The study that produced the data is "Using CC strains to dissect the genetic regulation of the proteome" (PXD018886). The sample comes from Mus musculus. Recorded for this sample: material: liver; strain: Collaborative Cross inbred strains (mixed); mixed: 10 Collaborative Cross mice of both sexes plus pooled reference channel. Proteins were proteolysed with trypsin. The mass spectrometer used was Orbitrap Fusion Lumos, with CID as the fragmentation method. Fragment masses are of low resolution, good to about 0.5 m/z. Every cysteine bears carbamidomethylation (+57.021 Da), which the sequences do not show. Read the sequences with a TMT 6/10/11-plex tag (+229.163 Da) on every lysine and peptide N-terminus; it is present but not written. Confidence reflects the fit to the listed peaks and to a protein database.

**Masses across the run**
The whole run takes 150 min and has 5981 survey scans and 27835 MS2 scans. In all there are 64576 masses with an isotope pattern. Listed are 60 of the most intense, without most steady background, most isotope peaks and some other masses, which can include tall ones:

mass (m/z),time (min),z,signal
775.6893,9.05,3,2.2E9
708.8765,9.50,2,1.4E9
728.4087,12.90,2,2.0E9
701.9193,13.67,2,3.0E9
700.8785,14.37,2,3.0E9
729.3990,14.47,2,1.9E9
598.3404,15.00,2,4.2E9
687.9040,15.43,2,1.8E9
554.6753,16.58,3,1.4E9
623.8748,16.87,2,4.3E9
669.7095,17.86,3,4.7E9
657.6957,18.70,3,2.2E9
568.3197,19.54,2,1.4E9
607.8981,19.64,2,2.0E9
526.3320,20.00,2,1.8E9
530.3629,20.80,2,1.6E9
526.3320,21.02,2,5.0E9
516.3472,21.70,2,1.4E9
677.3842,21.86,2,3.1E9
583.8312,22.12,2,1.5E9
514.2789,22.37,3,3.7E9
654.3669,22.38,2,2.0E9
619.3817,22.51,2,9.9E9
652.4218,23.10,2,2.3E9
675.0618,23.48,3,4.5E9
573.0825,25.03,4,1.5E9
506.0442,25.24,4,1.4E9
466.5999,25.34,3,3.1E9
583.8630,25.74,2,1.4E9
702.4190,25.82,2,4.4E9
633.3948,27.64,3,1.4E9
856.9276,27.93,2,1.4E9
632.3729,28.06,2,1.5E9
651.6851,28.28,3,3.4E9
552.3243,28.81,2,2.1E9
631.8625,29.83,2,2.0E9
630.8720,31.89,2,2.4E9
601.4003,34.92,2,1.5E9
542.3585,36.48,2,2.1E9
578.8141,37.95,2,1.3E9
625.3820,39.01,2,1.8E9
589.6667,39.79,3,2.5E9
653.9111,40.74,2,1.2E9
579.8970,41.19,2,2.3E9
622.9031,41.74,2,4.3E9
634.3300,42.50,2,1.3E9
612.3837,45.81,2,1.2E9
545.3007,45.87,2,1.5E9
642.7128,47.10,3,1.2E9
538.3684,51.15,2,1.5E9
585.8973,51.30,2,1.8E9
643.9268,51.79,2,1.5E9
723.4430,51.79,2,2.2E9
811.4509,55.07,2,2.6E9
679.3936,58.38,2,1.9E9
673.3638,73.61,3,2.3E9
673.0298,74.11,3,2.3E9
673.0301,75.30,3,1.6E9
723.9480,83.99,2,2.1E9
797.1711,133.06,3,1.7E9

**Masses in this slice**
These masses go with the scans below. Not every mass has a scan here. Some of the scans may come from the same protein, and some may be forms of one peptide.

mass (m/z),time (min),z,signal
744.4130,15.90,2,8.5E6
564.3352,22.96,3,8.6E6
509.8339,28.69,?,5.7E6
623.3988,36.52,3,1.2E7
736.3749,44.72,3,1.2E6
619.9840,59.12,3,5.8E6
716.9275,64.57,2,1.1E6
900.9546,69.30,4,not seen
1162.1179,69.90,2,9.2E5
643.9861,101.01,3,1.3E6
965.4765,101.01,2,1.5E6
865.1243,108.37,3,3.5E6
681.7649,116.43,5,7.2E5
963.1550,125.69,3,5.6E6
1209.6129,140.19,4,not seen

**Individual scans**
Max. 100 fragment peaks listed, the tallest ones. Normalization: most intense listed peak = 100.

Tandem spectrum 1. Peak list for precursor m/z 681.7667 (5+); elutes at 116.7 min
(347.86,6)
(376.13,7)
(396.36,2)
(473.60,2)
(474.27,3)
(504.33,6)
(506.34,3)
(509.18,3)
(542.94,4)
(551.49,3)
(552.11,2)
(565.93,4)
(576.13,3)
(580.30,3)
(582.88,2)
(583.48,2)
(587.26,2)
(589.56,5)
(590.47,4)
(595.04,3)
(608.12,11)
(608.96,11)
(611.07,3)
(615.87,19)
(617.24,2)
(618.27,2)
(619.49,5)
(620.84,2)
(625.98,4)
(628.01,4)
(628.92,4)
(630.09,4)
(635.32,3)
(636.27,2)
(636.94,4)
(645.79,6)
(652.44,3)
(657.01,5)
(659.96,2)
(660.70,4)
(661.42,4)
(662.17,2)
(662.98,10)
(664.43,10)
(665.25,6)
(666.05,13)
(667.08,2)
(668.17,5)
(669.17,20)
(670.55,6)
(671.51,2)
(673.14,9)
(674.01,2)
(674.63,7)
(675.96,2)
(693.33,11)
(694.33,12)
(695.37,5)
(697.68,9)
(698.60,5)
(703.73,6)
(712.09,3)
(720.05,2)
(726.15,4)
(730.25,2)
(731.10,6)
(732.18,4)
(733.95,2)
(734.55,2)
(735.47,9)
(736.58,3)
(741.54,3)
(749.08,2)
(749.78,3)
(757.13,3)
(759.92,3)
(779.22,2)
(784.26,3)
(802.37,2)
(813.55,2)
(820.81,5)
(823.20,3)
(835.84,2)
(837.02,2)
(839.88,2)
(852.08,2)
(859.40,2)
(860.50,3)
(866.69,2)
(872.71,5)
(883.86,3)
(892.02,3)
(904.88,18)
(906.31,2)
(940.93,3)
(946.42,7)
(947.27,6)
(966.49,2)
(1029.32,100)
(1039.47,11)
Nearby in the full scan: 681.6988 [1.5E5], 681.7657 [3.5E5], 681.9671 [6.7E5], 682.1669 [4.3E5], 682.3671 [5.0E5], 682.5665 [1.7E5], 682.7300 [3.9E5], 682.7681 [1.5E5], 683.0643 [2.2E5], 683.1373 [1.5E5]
Assignment: AAHANPPTLLLPVVHM(+15.99)LEGHDPDDLAFLR
Probability correct: 99%
Runners-up: none in contention
From: Mannosyl-oligosaccharide glucosidase (Mogs, Q80UM7)
Peak assignments: y24+++ 904.88, b5 694.33, y18++ 1039.47, y18+++ or y12++ 693.33, y5 619.49, b5 isotope 695.37, b4 580.30, y4 506.34

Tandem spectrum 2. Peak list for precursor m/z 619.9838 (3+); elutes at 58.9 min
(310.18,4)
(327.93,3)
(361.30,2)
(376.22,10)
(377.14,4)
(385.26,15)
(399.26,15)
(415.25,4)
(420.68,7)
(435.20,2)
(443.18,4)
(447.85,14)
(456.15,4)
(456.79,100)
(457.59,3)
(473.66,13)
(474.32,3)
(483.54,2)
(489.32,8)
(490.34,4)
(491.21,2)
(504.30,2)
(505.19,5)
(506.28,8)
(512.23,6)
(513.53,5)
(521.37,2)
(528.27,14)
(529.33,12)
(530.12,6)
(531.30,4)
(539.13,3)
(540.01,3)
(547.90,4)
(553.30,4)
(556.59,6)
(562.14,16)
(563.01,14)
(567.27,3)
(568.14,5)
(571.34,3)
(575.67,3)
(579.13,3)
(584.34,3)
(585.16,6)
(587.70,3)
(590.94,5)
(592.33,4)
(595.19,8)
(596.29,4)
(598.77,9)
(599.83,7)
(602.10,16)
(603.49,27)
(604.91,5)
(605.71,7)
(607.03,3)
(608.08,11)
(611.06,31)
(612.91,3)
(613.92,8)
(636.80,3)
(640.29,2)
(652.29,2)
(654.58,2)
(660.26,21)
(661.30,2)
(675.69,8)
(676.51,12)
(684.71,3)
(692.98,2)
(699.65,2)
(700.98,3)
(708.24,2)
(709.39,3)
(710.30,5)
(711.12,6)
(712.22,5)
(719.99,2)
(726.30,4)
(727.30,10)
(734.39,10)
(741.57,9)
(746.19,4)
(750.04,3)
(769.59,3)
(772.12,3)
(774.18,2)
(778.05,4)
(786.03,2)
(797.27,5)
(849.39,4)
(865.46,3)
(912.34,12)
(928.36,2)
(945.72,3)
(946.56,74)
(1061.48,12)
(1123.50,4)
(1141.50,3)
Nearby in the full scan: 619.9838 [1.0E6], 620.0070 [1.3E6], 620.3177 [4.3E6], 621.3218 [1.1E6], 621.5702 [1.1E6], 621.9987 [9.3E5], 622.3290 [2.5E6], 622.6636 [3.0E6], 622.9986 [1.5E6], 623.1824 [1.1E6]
Assignment: MLEGHDPDDLAFLR
Probability correct: 99%
Runners-up: none in contention
From: Mannosyl-oligosaccharide glucosidase (Mogs, Q80UM7)
Peak assignments: b6++ 456.79, y8 946.56, b9-H2O++ 611.06, b3 603.49, b4 660.26, b5++ 399.26, y8++ 473.66, b6 912.34, y9 1061.48, y6 734.39, precursor-H2O+++ 613.92, y4 506.28, y7 849.39, b2 474.32, b4 isotope 661.30, b1 361.30, y3 435.20

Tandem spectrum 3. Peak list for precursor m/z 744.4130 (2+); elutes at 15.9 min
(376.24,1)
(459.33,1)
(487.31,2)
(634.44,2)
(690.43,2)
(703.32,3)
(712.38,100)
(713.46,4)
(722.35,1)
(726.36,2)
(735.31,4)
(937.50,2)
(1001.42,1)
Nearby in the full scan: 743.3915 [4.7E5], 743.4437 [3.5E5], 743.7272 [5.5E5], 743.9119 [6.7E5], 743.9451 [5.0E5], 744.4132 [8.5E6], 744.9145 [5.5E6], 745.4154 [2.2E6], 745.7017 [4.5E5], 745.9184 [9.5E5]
Assignment: TGVFTTM(+15.99)EK
Probability correct: 90%
Runners-up: none in contention
From: Glyceraldehyde-3-phosphate dehydrogenase (Gapdh, P16858)
Peak assignments: y1 376.24, a3 459.33

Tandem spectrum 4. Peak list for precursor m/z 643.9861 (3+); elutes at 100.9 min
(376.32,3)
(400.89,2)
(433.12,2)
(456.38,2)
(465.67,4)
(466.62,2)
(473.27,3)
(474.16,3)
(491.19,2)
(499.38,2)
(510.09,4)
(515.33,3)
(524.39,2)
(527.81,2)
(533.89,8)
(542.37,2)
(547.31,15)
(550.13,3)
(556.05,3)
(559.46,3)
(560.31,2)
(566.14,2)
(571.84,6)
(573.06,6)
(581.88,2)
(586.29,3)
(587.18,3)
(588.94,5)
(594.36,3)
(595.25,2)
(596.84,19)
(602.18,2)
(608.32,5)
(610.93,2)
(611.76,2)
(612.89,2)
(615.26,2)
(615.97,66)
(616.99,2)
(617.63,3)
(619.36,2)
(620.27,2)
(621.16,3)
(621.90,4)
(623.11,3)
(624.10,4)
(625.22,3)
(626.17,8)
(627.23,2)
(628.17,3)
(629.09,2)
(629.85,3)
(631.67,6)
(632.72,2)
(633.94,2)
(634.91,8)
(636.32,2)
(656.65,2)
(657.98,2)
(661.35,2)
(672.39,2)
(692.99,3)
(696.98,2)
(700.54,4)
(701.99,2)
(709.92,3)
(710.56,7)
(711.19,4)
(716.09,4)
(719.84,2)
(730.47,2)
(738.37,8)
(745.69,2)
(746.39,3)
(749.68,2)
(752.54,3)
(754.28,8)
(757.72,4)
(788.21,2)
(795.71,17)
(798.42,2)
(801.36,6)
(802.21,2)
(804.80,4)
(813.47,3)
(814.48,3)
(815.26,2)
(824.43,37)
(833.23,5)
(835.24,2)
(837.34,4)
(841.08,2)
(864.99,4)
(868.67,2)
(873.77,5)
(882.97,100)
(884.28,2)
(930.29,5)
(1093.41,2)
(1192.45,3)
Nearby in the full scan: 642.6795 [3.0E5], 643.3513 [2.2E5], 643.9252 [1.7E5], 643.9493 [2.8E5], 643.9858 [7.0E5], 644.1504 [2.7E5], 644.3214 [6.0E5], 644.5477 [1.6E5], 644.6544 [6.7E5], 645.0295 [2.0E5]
Assignment: WGEAGAEYVVESTGVF
Probability correct: 90%
Runners-up: none in contention
From: Glyceraldehyde-3-phosphate dehydrogenase (Gapdh, P16858)
Peak assignments: b15++ 882.97, b14-H2O++ 824.43, b9++ 596.84, b13-H2O++ 795.71, b8++ 547.31, y7 738.37, b6 801.36, b7 930.29, y5 510.09, y8 837.34, b9 1192.45, b2 473.27, b8 1093.41, b3 602.18, b6 isotope 802.21

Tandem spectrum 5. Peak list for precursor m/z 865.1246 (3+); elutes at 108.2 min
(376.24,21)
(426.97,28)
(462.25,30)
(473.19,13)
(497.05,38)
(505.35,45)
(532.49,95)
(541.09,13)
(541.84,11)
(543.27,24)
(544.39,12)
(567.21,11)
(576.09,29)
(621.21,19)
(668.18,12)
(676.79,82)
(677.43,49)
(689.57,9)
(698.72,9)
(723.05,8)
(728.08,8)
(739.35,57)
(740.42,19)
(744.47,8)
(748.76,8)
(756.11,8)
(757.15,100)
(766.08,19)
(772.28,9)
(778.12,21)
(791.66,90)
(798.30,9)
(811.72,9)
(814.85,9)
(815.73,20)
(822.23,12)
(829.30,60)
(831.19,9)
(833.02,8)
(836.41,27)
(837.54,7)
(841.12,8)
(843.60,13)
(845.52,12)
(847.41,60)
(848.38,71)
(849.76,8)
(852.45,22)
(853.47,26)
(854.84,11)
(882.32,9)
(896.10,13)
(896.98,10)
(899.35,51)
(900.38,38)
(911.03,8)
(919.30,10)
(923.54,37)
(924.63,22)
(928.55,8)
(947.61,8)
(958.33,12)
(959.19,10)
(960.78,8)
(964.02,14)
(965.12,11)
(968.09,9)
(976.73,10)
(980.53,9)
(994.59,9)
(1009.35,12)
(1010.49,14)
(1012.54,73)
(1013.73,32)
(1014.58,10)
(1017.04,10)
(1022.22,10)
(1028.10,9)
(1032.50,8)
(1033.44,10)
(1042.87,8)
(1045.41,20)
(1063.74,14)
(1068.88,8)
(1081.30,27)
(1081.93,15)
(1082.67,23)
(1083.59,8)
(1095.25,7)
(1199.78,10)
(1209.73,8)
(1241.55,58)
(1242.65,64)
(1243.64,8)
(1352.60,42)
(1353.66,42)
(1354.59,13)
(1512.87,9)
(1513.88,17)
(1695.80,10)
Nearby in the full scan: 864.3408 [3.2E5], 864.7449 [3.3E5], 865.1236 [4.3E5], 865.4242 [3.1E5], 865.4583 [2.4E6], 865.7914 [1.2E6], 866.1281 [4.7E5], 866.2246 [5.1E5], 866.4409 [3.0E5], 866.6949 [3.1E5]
Assignment: EALPVLASACPGWICYAEK
Probability correct: 99%
Runners-up: none in contention
From: Cytosolic iron-sulfur assembly component 3 (Ciao3, Q7TMW6)
Peak assignments: y10++ 757.15, b9-H2O++ 532.49, b13++ 791.66, y9++ 676.79, y6 1012.54, b14++ 848.38, b10 1241.55, y4 or b5 739.35, y5 899.35, y2 505.35, y9 isotope 1353.66, y9 1352.60, b7 923.54, y6 isotope 1013.73, b3 543.27, y17++ 1082.67, b6 852.45, b7 isotope 924.63, y1 376.24, b17++ 1045.41, b10++ 621.21, b8 1010.49, b16++ 1009.35, y16-H2O++ 1017.04, y5-NH3 882.32, y10-NH3++ 748.76

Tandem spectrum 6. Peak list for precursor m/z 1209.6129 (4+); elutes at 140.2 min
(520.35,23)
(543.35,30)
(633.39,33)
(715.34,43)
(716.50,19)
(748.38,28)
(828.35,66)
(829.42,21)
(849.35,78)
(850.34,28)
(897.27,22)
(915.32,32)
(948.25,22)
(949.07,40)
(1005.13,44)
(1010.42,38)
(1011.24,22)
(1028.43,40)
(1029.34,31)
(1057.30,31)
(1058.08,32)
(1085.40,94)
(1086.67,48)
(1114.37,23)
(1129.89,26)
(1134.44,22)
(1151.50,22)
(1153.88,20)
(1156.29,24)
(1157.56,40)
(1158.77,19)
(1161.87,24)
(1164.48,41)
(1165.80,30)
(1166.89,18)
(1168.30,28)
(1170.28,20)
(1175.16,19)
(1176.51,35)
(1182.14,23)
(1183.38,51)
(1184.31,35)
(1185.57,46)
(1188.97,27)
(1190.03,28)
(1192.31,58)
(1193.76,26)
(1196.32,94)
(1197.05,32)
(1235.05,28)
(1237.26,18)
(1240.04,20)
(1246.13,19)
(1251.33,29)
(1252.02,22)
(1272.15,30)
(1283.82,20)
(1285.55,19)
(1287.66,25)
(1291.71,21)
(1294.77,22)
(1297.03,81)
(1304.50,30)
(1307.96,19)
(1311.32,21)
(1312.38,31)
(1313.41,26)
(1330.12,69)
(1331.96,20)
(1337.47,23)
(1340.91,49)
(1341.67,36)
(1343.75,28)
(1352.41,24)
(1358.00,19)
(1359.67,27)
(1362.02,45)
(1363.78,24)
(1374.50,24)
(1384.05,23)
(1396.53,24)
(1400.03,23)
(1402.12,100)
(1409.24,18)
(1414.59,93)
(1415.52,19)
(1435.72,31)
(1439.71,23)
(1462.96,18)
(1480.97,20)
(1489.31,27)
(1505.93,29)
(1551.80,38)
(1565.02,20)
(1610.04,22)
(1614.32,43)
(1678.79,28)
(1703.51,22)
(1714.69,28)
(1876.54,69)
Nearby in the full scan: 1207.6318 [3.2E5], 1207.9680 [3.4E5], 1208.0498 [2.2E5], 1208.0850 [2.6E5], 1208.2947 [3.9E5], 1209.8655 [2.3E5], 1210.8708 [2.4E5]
Assignment: EEQVISLGPQVAEGENVFGVCHIFASFNDTFVHVTDLSGK
Probability correct: 99%
Runners-up: none in contention
From: Small ribosomal subunit protein uS11 (Rps14, P62264)
Peak assignments: y8 or b8 1085.40, y23++ 1414.59, y6 849.35, b5 828.35, y22++ 1340.91, b23++ 1362.02, b4 715.34, b9-H2O 1164.48, b7 1028.43, b7-H2O 1010.42, y4 633.39, b6 915.32, b7 isotope 1029.34, b24++ 1435.72, y26+++ or y17++ 1057.30, y21++ 1312.38, y8++ or b8++ 543.35, y28++ 1678.79, y6 isotope 850.34, y5 748.38, y36+++ 1374.50, y3 520.35, b6-H2O 897.27, b7-H2O isotope 1011.24, y7 or y15++ 948.25, b5 isotope 829.42, b4 isotope 716.50

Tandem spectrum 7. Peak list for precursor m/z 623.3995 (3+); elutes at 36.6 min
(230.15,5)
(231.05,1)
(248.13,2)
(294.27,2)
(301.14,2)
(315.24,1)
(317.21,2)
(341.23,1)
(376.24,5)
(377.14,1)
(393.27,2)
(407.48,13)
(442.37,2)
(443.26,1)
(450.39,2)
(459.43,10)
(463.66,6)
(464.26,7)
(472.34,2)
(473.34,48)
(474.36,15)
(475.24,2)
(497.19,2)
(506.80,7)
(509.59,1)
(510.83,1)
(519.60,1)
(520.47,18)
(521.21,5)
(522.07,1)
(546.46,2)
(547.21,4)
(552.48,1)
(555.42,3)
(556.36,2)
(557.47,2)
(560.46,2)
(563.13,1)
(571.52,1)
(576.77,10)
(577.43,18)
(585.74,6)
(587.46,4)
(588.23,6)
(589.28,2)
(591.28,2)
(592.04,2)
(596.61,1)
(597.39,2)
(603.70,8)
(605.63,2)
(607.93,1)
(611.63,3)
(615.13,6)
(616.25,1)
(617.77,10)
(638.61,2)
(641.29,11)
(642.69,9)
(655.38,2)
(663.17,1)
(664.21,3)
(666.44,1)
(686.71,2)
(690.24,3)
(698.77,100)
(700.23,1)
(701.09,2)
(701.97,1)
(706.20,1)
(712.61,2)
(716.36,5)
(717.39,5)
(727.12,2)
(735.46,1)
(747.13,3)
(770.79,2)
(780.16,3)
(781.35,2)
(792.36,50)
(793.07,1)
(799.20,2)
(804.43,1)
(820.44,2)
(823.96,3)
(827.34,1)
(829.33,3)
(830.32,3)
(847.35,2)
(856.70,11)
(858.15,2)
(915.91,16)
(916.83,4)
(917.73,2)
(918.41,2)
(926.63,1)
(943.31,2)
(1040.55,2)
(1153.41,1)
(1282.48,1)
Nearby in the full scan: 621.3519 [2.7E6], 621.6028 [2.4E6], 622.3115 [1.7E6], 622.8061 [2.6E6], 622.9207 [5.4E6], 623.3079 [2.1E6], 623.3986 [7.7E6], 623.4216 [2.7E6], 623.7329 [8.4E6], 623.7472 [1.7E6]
Assignment: KPEIILQDPK
Probability correct: 99%
Runners-up: none in contention
From: Calcium-activated chloride channel regulator 3A-1 (Clca3a1, Q9QX15)
Peak assignments: b8++ 698.77, y2 473.34, b5++ 520.47, y2 isotope 474.36, b3++ 407.48, y9++ or b7++ 641.29, precursor-H2O+++ 617.77, b6++ 576.77, y3 588.23, y4 716.36, y1 376.24, b1 587.46, b9++ 747.13, y5 829.33, y3 isotope 589.28, y1 isotope 377.14

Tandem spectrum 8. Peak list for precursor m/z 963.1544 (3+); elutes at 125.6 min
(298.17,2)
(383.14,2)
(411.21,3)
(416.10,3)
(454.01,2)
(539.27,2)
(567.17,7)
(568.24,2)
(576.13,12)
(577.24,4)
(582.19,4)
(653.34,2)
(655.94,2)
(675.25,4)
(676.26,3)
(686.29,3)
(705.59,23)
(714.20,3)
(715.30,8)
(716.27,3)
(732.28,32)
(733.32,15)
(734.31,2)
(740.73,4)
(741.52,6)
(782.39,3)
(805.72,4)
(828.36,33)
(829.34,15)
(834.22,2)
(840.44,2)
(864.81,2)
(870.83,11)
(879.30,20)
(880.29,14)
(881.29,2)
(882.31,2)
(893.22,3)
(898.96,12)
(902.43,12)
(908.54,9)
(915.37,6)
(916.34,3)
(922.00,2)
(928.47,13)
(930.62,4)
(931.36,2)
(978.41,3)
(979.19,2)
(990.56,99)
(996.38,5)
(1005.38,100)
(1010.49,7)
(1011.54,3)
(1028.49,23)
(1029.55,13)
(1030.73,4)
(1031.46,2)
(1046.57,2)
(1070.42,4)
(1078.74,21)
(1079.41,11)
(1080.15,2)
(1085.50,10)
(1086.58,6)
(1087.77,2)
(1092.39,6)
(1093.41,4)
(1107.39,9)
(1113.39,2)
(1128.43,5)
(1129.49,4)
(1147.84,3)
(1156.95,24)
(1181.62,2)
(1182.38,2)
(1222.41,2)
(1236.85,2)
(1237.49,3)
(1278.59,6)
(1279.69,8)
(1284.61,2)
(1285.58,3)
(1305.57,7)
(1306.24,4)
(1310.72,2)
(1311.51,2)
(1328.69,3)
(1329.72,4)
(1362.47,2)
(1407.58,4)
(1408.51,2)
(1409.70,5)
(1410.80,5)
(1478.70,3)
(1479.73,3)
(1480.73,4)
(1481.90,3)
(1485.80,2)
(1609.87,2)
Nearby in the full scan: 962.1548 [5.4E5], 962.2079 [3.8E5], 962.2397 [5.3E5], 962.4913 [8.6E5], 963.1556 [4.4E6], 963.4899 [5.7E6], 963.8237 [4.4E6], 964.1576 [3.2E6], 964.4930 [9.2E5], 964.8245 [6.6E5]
Relative to scan 6, the neutral mass is about 1947.98 Da lighter. Recurring here: scan 6's b4, b5, b6 and b7.
Assignment: EEQVISLGPQVAEGENVFGVCHIF
Probability correct: 99%
Runners-up: none in contention
From: Small ribosomal subunit protein uS11 (Rps14, P62264)
Peak assignments: b17++ 1005.38, b5 828.36, y6 732.28, b20++ 1156.95, b7 1028.49, b11++ 705.59, b18++ 1078.74, y7 879.30, b5 isotope 829.34, y6 isotope 733.32, y7 isotope 880.29, b7 isotope 1029.55, y4 576.13, b15++ 898.96, b8 1085.50, b19++ 1107.39, b4 715.30, b7-H2O 1010.49, b8 isotope 1086.58, b6 915.37, y9 1092.39, y11 1278.59, b11 1409.70, b11 isotope 1410.80, y5 675.25, y12 1407.58, b12 1480.73, y4 isotope 577.24, y9 isotope 1093.41, b4 isotope 716.27, y3 416.10, y8 978.41, b6 isotope 916.34, b12 isotope 1481.90, y13 1478.70, y12 isotope 1408.51, b10 1310.72, b13 1609.87

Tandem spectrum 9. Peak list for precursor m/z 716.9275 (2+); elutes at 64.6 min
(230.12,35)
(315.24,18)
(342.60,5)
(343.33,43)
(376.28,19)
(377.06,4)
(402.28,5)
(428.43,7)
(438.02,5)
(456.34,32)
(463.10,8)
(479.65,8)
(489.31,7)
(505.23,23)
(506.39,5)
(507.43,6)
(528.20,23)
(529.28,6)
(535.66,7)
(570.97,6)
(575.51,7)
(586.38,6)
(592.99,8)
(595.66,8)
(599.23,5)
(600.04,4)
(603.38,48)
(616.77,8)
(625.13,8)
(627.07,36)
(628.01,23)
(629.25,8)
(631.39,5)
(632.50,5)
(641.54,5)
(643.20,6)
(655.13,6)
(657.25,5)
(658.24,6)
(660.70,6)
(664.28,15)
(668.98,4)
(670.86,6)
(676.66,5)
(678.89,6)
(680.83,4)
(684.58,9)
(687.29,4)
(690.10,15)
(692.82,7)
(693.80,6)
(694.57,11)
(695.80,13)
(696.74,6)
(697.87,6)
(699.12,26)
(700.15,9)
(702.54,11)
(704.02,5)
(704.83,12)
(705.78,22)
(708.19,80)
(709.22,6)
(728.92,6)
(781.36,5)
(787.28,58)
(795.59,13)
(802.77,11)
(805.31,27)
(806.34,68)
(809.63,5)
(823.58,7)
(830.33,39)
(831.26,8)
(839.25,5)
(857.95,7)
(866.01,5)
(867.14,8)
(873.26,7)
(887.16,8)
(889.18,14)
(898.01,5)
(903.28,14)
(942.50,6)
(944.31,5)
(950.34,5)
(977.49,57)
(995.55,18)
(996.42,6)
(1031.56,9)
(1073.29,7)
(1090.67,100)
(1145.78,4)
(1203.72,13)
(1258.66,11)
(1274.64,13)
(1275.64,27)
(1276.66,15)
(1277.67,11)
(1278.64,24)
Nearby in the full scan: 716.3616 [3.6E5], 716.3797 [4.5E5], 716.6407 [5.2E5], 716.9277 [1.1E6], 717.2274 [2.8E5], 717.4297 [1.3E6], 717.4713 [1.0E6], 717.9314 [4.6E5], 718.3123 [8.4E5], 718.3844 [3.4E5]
Assignment: IIFLNNSGGLR
Probability correct: 99%
Runners-up: none in contention
From: N-acetylglutamate synthase, mitochondrial (Nags, Q8R4H7)
Peak assignments: y10 1090.67, precursor-H2O++ 708.19, y9 977.49, y6 or b3 603.38, b1 343.33, y8 830.33, b2 456.34, a1 315.24, b10 1258.66, b7 1031.56, y8 isotope 831.26, a3 575.51, a2 428.43, y4 402.28, b9 1145.78

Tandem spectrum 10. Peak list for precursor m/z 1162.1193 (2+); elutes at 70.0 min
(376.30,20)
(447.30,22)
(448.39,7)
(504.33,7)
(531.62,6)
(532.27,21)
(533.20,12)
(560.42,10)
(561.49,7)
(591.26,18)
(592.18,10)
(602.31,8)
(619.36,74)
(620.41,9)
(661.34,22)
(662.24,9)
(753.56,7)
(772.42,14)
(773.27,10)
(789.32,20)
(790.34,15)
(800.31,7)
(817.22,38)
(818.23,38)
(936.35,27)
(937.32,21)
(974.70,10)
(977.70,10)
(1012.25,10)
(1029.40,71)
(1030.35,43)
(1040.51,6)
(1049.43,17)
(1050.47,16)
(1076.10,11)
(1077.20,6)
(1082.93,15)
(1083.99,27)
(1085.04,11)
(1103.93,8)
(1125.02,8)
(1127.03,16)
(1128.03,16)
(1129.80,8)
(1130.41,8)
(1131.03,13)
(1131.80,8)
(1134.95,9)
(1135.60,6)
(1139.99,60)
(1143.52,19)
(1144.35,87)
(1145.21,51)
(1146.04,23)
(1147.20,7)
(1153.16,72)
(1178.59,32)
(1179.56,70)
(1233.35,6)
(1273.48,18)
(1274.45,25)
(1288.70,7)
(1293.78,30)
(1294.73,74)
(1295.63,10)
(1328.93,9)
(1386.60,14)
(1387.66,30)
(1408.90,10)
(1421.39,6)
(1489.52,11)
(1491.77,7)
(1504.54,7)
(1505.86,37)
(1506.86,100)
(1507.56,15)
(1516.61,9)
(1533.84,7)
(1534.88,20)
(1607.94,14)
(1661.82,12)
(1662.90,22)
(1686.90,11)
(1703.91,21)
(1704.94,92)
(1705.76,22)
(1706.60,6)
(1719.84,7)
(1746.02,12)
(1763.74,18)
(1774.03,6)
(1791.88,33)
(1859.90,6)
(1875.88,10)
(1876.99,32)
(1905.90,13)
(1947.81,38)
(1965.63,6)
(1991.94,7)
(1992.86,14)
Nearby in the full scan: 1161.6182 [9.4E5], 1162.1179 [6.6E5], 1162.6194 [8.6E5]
Assignment: TSNSPTPDDELFQTLAK at M+1
Probability correct: 70%
Runners-up: TSNSPTPDDELFQ(+0.98)TLAK - 25%
Deamidation and a 13C precursor both add about 1 Da.
From: Carboxypeptidase N catalytic chain (Cpn1, Q9JJN5)
Peak assignments, taking the likeliest candidate: b9 1144.35, b4 619.36, b8 1029.40, b9 isotope 1145.21, b8 isotope 1030.35, b6 817.22, y11 1505.86, y8 1178.59, y9 1293.78, y6 936.35, y4 661.34, y2 447.30, y13 1703.91, b3 532.27, y1 376.30, y5 or a6 789.32, b10 1273.48, a4 591.26, y7 1049.43, y5-NH3 772.42, b11 1386.60, b13 1661.82, y3 560.42, b15 1875.88, y10 1408.90, b8-NH3 1012.25, b4 isotope 620.41, y4 isotope 662.24, b12-NH3 1516.61, b4-NH3 602.31, y16 1991.94, y2 isotope 448.39, b6-NH3 800.31, y11++ 753.56, a3 504.33, b12 1533.84

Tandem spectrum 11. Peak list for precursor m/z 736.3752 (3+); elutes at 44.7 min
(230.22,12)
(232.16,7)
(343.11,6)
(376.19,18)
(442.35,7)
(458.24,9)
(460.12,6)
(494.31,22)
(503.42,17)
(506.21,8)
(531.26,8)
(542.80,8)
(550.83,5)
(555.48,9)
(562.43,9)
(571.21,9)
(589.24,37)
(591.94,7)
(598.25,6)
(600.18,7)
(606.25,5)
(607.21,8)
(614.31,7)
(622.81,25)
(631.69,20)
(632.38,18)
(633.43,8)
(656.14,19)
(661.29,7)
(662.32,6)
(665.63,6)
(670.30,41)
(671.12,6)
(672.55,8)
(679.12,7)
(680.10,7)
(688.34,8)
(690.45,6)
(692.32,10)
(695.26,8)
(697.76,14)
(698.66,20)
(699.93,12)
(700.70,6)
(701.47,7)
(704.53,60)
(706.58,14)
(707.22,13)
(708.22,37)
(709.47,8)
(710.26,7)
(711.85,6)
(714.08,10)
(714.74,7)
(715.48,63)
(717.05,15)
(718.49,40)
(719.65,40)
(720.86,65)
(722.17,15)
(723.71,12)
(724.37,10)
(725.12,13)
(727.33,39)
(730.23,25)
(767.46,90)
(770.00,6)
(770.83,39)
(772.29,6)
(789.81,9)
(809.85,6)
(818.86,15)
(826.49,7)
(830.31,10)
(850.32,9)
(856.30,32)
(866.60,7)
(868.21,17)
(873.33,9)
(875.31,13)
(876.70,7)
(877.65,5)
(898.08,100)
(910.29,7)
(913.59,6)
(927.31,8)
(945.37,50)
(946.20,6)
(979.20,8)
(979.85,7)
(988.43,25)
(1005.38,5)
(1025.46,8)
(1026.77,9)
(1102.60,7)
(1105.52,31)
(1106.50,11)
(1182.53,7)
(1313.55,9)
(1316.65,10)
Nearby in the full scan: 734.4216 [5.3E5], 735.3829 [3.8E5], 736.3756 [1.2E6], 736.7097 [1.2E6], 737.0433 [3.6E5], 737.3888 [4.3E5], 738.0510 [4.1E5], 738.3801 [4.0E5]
Assignment: TEAWLDCPHTPVLPEGR
Probability correct: 99%
Runners-up: none in contention
From: Kelch domain-containing protein 3 (Klhdc3, Q8VEM9)
Peak assignments: y7 767.46, b10++ 720.86, b6 945.37, y6 670.30, b7 1105.52, y11-H2O++ 622.81, b15++ or y9-NH3 988.43, y9-H2O++ 494.31, y11++ 631.69, y9++ 503.42, b12++ 818.86, b13++ 875.31, b7 isotope 1106.50, b5 830.31, y4 458.24, y5 571.21, y10-H2O++ 542.80, b6-H2O 927.31, b3 531.26, y10 1102.60, y2 232.16, b2 460.12, y3-H2O 343.11, b6 isotope 946.20, y6 isotope 671.12, y9 1005.38

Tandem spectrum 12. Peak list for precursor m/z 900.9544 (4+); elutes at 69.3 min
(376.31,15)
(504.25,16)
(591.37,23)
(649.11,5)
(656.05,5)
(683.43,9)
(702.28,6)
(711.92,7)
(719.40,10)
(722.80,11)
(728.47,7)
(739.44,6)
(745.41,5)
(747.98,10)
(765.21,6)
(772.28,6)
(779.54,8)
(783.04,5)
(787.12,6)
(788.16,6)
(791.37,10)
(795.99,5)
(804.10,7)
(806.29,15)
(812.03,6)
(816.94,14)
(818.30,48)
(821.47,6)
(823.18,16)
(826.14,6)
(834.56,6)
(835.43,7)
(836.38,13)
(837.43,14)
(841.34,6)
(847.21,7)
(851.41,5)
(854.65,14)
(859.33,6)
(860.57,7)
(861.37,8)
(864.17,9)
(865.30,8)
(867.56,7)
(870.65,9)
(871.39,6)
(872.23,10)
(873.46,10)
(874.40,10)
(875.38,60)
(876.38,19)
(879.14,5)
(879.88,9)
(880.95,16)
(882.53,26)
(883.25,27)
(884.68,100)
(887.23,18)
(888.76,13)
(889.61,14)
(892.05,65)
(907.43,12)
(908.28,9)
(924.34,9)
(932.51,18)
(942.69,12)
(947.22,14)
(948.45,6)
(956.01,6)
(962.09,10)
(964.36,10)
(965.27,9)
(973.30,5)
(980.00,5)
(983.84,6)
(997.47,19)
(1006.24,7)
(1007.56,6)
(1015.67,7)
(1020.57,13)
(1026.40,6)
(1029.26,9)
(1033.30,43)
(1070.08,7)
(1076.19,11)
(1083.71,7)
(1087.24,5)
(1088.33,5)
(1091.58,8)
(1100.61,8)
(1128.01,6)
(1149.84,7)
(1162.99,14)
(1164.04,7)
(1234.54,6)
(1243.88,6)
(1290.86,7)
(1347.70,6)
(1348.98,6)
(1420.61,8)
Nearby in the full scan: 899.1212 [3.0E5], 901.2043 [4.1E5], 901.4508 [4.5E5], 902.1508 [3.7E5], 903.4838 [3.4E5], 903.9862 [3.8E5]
Assignment: GDPEPPDHCLFSSVPEASTQSLLTSQSQK
Probability correct: 99%
Runners-up: none in contention
From: Mediator of DNA damage checkpoint protein 1 (Mdc1, Q5PSV9)
Peak assignments: b14++ 884.68, b14-H2O++ 875.38, b17++ 1033.30, y3 591.37, b16++ 997.47, y2 504.25, y1 376.31, y5 806.29, y7 1020.57, y6 907.43, y4 719.40, b11++ 747.98, b12++ 791.37, y6 isotope 908.28

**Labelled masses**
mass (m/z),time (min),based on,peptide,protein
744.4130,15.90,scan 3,TGVFTTM(+15.99)EK,Gapdh
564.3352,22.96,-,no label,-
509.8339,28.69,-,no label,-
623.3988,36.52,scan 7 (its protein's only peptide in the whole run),KPEIILQDPK,Clca3a1 (rests on one peptide)
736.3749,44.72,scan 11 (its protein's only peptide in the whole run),TEAWLDCPHTPVLPEGR,Klhdc3 (rests on one peptide)
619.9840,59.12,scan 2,MLEGHDPDDLAFLR,Mogs
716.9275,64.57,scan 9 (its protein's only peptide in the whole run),IIFLNNSGGLR,Nags (rests on one peptide)
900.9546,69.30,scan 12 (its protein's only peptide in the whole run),GDPEPPDHCLFSSVPEASTQSLLTSQSQK,Mdc1 (rests on one peptide)
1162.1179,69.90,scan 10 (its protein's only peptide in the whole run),TSNSPTPDDELFQTLAK at M+1 (uncertain),Cpn1 (rests on one peptide)
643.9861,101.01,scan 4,WGEAGAEYVVESTGVF,Gapdh
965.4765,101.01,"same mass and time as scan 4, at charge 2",WGEAGAEYVVESTGVF,Gapdh
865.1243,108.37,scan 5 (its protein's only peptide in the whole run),EALPVLASACPGWICYAEK,Ciao3 (rests on one peptide)
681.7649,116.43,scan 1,AAHANPPTLLLPVVHM(+15.99)LEGHDPDDLAFLR,Mogs
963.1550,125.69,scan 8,EEQVISLGPQVAEGENVFGVCHIF,Rps14
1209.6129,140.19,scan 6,EEQVISLGPQVAEGENVFGVCHIFASFNDTFVHVTDLSGK,Rps14

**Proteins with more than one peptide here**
- Scans 1 and 2: 2 peptides of Mannosyl-oligosaccharide glucosidase (Mogs, Q80UM7). These scans cover residues 504-532 of its 834 residues.
- Scans 3 and 4: 2 peptides of Glyceraldehyde-3-phosphate dehydrogenase (Gapdh, P16858). These scans cover residues 85-105 of its 333 residues.
- Scans 6 and 8: 2 peptides of Small ribosomal subunit protein uS11 (Rps14, P62264). These scans cover residues 11-50 of its 151 residues.